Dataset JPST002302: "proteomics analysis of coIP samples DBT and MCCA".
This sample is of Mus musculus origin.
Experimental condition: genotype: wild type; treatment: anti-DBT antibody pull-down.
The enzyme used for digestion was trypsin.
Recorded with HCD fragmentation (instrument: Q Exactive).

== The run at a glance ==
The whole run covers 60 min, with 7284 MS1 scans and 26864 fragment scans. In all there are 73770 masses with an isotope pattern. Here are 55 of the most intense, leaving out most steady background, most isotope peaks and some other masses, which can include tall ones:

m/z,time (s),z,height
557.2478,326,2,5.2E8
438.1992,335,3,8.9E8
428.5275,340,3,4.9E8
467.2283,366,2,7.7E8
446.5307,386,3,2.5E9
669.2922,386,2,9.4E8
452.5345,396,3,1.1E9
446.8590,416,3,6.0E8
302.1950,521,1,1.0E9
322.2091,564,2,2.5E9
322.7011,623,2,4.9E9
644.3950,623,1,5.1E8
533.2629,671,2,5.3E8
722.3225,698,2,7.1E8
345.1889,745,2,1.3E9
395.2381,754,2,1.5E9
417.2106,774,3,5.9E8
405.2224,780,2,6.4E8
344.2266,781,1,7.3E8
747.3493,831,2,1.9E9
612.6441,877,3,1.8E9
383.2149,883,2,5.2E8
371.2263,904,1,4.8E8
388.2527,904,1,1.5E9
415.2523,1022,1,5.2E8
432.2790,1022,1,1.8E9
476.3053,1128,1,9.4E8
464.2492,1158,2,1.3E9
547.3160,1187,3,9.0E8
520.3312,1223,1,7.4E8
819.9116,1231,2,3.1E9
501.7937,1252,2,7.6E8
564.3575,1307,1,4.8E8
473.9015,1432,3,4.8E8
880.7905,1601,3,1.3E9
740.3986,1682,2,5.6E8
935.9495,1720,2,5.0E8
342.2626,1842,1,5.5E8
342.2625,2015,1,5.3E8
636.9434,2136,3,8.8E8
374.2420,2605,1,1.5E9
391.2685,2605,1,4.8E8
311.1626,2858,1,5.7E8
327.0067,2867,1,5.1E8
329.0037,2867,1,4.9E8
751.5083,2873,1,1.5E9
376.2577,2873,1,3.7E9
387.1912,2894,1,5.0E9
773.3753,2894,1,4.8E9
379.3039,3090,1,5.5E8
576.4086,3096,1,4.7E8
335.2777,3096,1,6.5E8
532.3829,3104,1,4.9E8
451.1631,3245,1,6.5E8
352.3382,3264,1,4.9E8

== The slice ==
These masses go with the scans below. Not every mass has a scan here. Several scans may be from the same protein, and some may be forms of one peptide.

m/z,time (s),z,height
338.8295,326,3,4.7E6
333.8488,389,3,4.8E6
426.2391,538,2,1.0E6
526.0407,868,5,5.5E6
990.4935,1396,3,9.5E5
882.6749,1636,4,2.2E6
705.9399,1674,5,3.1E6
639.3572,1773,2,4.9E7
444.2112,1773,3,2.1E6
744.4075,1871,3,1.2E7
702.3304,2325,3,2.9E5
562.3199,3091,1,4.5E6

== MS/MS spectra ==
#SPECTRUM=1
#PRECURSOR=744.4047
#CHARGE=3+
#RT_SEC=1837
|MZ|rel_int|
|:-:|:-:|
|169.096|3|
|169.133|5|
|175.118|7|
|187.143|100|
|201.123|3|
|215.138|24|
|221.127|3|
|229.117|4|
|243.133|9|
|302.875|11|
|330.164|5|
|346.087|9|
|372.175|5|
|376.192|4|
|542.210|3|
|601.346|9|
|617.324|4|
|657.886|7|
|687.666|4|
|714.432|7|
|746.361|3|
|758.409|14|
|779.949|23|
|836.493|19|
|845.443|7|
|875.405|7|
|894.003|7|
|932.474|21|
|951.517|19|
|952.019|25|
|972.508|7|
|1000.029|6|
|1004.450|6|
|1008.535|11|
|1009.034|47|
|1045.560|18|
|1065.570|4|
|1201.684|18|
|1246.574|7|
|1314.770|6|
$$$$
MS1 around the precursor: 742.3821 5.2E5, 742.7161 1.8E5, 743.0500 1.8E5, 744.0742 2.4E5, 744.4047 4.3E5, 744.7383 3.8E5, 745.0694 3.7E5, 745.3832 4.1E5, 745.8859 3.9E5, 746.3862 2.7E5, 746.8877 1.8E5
Potential peptides:
#1 TLDN(+0.98)DIMLIKLSSP(+15.99)VTLNAR (prob. 0.90)
From: trypsin (Try10, Q792Z1)
Ions assigned:
* 175.118 = y1
* 187.143 = a2
* 201.123 = int. LS
* 215.138 = b2
* 229.117 = int. LD
* 330.164 = b3
* 346.087 = int. DN(+0.98)D
* 542.210 = b5-18
* 601.346 = y11^2
* 657.886 = y12^2
* 714.432 = y13^2
* 779.949 = y14^2
* 836.493 = y15^2
* 894.003 = y16^2
* 951.517 = y17^2
* 952.019 = y17^2 13C
* 1000.029 = y18-18^2
* 1009.034 = y18^2
* 1065.570 = y19^2
* 1201.684 = y11
* 1314.770 = y12

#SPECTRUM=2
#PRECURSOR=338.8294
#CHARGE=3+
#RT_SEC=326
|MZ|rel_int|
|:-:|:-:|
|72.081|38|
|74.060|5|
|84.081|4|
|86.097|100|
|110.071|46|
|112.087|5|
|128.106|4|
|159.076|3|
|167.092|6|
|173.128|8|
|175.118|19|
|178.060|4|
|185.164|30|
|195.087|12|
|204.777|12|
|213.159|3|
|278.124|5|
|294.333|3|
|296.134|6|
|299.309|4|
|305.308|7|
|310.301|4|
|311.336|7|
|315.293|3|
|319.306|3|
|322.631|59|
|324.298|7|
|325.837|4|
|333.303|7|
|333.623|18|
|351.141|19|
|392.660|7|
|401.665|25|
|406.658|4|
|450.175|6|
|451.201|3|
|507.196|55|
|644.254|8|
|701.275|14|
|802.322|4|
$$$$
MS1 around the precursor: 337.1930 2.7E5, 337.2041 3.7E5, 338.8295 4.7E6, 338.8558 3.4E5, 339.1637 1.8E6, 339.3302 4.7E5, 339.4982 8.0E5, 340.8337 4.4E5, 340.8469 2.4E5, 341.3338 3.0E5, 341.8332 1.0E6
Potential peptides:
#1 LVTGHGC(+57.02)DR (prob. 0.99)
From: Laminin subunit beta-2 (Lamb2, Q61292)
Ions assigned:
* 72.081 = immonium V
* 74.060 = immonium T
* 86.097 = immonium L/I
* 110.071 = immonium H
* 112.087 = immonium R-17
* 159.076 = int. TG
* 167.092 = int. GH-28
* 175.118 = y1
* 185.164 = a2
* 195.087 = int. GH
* 213.159 = b2
* 278.124 = int. TGH-18
* 296.134 = int. TGH
* 322.631 = y5^2
* 351.141 = y6^2
* 392.660 = y7-18^2
* 401.665 = y7^2
* 450.175 = y3
* 451.201 = y8^2
* 507.196 = y4
* 644.254 = y5
* 701.275 = y6
* 802.322 = y7

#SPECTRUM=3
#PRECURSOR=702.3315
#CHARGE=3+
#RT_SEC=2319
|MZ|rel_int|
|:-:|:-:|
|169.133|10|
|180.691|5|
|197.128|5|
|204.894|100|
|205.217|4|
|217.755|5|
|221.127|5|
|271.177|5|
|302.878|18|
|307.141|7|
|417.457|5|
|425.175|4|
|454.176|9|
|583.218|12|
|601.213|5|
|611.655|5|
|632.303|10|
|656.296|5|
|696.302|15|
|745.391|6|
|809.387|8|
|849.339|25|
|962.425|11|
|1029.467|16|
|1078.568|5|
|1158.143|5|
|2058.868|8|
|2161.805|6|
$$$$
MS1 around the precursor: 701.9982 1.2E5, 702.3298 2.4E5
Potential peptides: no reliable match

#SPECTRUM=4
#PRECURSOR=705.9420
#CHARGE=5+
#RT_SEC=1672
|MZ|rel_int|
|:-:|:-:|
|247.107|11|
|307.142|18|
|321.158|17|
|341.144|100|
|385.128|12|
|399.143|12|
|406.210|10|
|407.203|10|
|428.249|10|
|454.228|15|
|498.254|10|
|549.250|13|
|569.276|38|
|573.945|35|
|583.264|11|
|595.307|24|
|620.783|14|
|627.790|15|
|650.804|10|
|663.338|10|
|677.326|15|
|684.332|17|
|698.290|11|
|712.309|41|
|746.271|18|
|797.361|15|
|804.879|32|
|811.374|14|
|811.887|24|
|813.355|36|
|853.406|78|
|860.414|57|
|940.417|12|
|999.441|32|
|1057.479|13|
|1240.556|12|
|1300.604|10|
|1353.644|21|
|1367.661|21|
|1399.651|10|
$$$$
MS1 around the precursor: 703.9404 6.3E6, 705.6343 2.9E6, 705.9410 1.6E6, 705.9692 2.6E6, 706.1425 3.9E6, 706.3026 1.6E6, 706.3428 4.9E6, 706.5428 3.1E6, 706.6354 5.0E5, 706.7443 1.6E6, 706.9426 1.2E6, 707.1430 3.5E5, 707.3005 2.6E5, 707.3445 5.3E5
Potential peptides: not identified

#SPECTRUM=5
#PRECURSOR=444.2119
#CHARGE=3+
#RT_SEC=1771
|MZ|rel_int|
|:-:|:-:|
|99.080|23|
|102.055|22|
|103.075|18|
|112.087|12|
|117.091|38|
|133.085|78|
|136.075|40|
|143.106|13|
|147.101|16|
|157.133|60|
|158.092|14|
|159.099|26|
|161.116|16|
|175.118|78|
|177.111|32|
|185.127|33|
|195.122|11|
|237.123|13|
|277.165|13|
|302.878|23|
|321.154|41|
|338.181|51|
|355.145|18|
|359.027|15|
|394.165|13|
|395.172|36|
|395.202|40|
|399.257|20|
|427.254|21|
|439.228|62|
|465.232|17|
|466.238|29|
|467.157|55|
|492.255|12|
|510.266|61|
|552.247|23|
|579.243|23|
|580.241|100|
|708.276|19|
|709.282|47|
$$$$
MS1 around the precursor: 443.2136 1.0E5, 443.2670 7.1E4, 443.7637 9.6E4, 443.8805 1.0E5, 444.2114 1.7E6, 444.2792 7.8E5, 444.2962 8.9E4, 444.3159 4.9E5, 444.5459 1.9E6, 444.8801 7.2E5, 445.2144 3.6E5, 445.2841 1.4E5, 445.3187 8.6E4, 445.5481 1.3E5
Potential peptides:
#1 LALDIEIATYR + an iron(III) ion in place of three protons (+52.911 Da) (site open) (prob. 0.45)
#2 LALDLEIATYR with an iron(III) ion in place of three protons (+52.911 Da) (unlocalised) (prob. 0.45)
From: Keratin, type II cytoskeletal 1 (KRT1, P04264, Homo sapiens) (or a close relative), a common contaminant
Ions assigned under the best match:
* 102.055 = immonium E
* 112.087 = immonium R-17
* 136.075 = immonium Y
* 157.133 = a2
* 158.092 = y1-17
* 175.118 = y1
* 185.127 = b2
* 321.154 = y2-17
* 338.181 = y2
* 427.254 = int. IEIA
* 439.228 = y3
* 492.255 = y4-18
* 510.266 = y4
* 708.276 = b6

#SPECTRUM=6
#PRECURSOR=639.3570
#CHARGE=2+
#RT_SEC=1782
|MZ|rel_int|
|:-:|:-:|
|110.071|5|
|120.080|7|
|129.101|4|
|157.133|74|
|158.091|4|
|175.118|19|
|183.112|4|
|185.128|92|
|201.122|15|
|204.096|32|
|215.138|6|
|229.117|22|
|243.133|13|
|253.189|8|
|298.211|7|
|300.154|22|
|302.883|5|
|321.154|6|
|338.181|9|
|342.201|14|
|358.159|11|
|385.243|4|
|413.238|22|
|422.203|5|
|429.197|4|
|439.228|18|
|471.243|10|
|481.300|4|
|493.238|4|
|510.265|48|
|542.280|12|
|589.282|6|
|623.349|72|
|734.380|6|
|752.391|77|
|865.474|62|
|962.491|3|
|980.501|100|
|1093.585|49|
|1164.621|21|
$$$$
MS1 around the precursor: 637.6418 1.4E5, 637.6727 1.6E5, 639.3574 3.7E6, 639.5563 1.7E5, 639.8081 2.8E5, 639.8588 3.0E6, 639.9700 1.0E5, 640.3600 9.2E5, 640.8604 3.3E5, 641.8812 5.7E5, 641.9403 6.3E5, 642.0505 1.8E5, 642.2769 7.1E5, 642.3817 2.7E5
Potential peptides:
#1 LALDIEIATYR (prob. 0.50)
#2 LALDLEIATYR (prob. 0.50)
From: Keratin, type II cytoskeletal 1 (KRT1, P04264, Homo sapiens) (or a close relative), a common contaminant
Ions assigned under the best match:
* 157.133 = a2
* 158.091 = y1-17
* 175.118 = y1
* 185.128 = b2
* 201.122 = int. LD-28
* 215.138 = int. IE-28
* 229.117 = int. LD
* 243.133 = int. IE
* 298.211 = b3
* 300.154 = int. ALD
* 321.154 = y2-17
* 338.181 = y2
* 342.201 = int. LDI
* 358.159 = int. DIE
* 385.243 = a4
* 413.238 = b4
* 422.203 = y3-17
* 439.228 = y3
* 471.243 = int. LDIE
* 493.238 = y4-17
* 510.265 = y4
* 623.349 = y5
* 734.380 = y6-18
* 752.391 = y6
* 865.474 = y7
* 962.491 = y8-18
* 980.501 = y8
* 1093.585 = y9
* 1164.621 = y10

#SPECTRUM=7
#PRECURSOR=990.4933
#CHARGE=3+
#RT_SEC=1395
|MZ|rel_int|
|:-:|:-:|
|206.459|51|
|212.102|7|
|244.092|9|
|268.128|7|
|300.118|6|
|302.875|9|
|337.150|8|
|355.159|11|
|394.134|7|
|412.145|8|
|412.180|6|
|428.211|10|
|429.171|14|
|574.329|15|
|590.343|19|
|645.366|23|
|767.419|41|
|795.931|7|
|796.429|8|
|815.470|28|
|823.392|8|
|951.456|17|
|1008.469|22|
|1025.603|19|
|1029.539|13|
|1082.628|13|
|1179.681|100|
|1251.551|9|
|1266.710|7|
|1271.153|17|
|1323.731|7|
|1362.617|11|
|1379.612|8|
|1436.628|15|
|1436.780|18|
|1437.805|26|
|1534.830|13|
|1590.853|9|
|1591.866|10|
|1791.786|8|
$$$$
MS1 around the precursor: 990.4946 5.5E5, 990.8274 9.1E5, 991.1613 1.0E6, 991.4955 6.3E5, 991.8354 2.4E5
Potential peptides:
#1 GDAGQP(+15.99)GEKGPP(+15.99)GAQGPP(+15.99)GSPGPLGIAGLTGAR (prob. 0.35)
From: Collagen alpha-1(III) chain (Col3a1, P08121), if the peptide is right
Ions assigned:
* 244.092 = b3
* 268.128 = int. GPP(+15.99)
* 300.118 = int. P(+15.99)GE
* 355.159 = int. PP(+15.99)GS
* 412.145 = b5-17
* 412.180 = int. P(+15.99)GSPG
* 428.211 = int. P(+15.99)GEK
* 429.171 = b5
* 574.329 = y6
* 590.343 = y13^2
* 645.366 = y7
* 767.419 = y17^2
* 795.931 = y18^2
* 796.429 = y18^2 13C
* 815.470 = y9
* 1025.603 = y11
* 1082.628 = y12
* 1179.681 = y13
* 1251.551 = b14
* 1266.710 = y14
* 1271.153 = y28^2
* 1323.731 = y15
* 1379.612 = b15
* 1436.628 = b16
* 1436.780 = y16
* 1590.853 = y18
* 1591.866 = y18 13C

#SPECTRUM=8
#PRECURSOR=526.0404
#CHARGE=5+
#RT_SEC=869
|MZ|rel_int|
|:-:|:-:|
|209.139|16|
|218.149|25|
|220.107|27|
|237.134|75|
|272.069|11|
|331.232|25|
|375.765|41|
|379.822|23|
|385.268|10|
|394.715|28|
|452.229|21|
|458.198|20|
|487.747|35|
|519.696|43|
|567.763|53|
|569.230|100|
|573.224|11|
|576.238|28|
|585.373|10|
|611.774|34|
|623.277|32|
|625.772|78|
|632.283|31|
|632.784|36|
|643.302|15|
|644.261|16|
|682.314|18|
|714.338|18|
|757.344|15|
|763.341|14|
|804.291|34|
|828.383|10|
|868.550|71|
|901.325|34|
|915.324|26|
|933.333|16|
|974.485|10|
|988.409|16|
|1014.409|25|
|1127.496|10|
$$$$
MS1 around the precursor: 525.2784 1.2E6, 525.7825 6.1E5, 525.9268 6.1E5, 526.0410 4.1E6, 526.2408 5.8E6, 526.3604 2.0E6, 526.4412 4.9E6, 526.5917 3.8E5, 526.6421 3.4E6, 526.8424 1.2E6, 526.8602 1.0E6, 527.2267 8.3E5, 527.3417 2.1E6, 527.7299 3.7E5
Potential peptides:
#1 VHKEC(+71.04)C(+57.02)HGDLLEC(+57.02)ADDRADLAK (prob. 0.35)
From: Albumin (ALB, P02769, Bos taurus), a common contaminant, if the peptide is right
Ions assigned:
* 209.139 = a2
* 218.149 = y2
* 237.134 = b2
* 331.232 = y3
* 379.822 = b9^3
* 394.715 = y7^2
* 452.229 = y8^2
* 458.198 = int. ADDR
* 487.747 = y9^2
* 567.763 = y10^2
* 569.230 = b9^2
* 623.277 = y11-18^2
* 625.772 = b10^2
* 632.283 = y11^2
* 632.784 = y11^2 13C
* 682.314 = b11^2
* 974.485 = y9

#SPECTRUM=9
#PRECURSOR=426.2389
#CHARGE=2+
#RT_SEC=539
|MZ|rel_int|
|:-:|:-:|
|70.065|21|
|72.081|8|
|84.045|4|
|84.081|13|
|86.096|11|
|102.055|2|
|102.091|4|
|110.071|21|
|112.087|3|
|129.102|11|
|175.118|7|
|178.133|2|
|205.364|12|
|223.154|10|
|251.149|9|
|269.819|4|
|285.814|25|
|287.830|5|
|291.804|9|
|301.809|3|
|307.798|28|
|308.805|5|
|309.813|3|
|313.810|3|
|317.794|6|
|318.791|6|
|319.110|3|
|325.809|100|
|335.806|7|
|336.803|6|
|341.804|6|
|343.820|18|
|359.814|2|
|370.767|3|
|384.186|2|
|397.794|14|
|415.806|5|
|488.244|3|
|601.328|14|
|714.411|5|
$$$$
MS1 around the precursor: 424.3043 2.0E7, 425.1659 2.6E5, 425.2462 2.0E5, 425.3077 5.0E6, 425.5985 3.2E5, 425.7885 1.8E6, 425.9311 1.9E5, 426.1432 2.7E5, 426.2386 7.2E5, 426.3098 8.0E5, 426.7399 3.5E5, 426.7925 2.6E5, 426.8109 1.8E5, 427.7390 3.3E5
Potential peptides:
#1 HLVTPER (prob. 0.90)
From: Cis-aconitate decarboxylase (Acod1, P54987)
Ions assigned:
* 70.065 = immonium P
* 72.081 = immonium V
* 84.045 = immonium E-18
* 86.096 = immonium L/I
* 102.055 = immonium E
* 110.071 = immonium H
* 112.087 = immonium R-17
* 175.118 = y1
* 223.154 = a2
* 251.149 = b2
* 384.186 = y3-17
* 601.328 = y5
* 714.411 = y6

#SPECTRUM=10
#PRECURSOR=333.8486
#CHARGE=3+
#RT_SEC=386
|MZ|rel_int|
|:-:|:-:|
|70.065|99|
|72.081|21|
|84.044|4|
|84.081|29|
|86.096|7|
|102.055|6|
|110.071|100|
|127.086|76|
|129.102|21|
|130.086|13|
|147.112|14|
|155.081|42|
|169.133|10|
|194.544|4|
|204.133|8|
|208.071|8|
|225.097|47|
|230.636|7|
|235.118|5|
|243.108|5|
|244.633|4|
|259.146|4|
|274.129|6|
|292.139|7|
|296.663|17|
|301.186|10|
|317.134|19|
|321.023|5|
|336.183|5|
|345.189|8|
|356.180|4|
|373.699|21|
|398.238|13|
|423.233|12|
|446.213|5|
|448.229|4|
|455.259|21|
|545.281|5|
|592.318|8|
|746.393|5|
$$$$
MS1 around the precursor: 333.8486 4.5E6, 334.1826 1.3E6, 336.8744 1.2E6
Potential peptides:
#1 GPVGPHGPPGK (prob. 0.99)
From: Collagen alpha-1(III) chain (Col3a1, P08121)
Ions assigned:
* 70.065 = immonium P
* 72.081 = immonium V
* 84.081 = immonium K-17
* 110.071 = immonium H
* 127.086 = a2
* 129.102 = y1-18
* 130.086 = y1-17
* 147.112 = y1
* 155.081 = b2
* 204.133 = y2
* 235.118 = int. PH
* 292.139 = int. GPH
* 296.663 = y6^2
* 301.186 = y3
* 345.189 = y7^2
* 373.699 = y8^2
* 398.238 = y4
* 423.233 = y9^2
* 455.259 = y5
* 545.281 = b6
* 592.318 = y6
* 746.393 = y8

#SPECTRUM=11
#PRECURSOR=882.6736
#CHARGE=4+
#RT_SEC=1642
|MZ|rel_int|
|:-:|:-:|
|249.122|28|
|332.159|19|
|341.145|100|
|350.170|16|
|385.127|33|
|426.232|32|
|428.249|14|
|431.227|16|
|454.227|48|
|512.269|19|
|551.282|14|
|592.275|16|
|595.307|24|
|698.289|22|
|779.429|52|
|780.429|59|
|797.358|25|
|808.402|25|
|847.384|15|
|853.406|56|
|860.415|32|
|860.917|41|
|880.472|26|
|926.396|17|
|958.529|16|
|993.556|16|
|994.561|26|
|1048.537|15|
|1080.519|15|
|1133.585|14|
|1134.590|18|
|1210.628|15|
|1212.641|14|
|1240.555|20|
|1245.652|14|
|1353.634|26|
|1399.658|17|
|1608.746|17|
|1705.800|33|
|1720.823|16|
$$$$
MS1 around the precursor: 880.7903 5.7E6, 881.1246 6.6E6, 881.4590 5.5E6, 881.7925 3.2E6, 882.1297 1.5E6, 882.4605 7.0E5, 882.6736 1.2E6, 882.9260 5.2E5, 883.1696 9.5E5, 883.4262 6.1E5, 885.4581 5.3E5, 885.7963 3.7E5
Potential peptides:
#1 SHC(+57.02)IAEVEKDAIP(+15.99)ENLPPLTADFAEDKDVC(+57.02)K (prob. 0.35)
From: Albumin (ALB, P02769, Bos taurus), a common contaminant, if the peptide is right
Ions assigned:
* 385.127 = b3
* 428.249 = int. KDAI
* 454.227 = int. ENLP
* 595.307 = int. PPLTAD
* 698.289 = b6
* 797.358 = b7
* 853.406 = y15^2
* 926.396 = b8
* 1240.555 = b11
* 1353.634 = b12
* 1608.746 = y14
* 1705.800 = y15
* 1720.823 = y30^2

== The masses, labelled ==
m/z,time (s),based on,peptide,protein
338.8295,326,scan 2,LVTGHGC(+57.02)DR,Lamb2
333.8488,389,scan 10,GPVGPHGPPGK,Col3a1
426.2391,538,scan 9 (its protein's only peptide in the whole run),HLVTPER,Acod1 (rests on one peptide)
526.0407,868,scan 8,VHKEC(+71.04)C(+57.02)HGDLLEC(+57.02)ADDRADLAK (only a guess),"ALB of Bos taurus, a contaminant, if the peptide is right"
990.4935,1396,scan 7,GDAGQP(+15.99)GEKGPP(+15.99)GAQGPP(+15.99)GSPGPLGIAGLTGAR (only a guess),"Col3a1, if the peptide is right"
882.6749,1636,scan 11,SHC(+57.02)IAEVEKDAIP(+15.99)ENLPPLTADFAEDKDVC(+57.02)K (only a guess),"ALB of Bos taurus, a contaminant, if the peptide is right"
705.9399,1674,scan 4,not assigned,-
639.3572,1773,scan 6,LALDIEIATYR (I or L uncertain),"KRT1 of Homo sapiens (or a close relative), a contaminant"
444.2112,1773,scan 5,LALDIEIATYR with an iron(III) ion in place of three protons (+52.911 Da) (unlocalised) (I or L uncertain),"KRT1 of Homo sapiens (or a close relative), a contaminant"
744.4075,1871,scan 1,TLDN(+0.98)DIMLIKLSSP(+15.99)VTLNAR,Try10
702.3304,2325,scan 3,not assigned,-
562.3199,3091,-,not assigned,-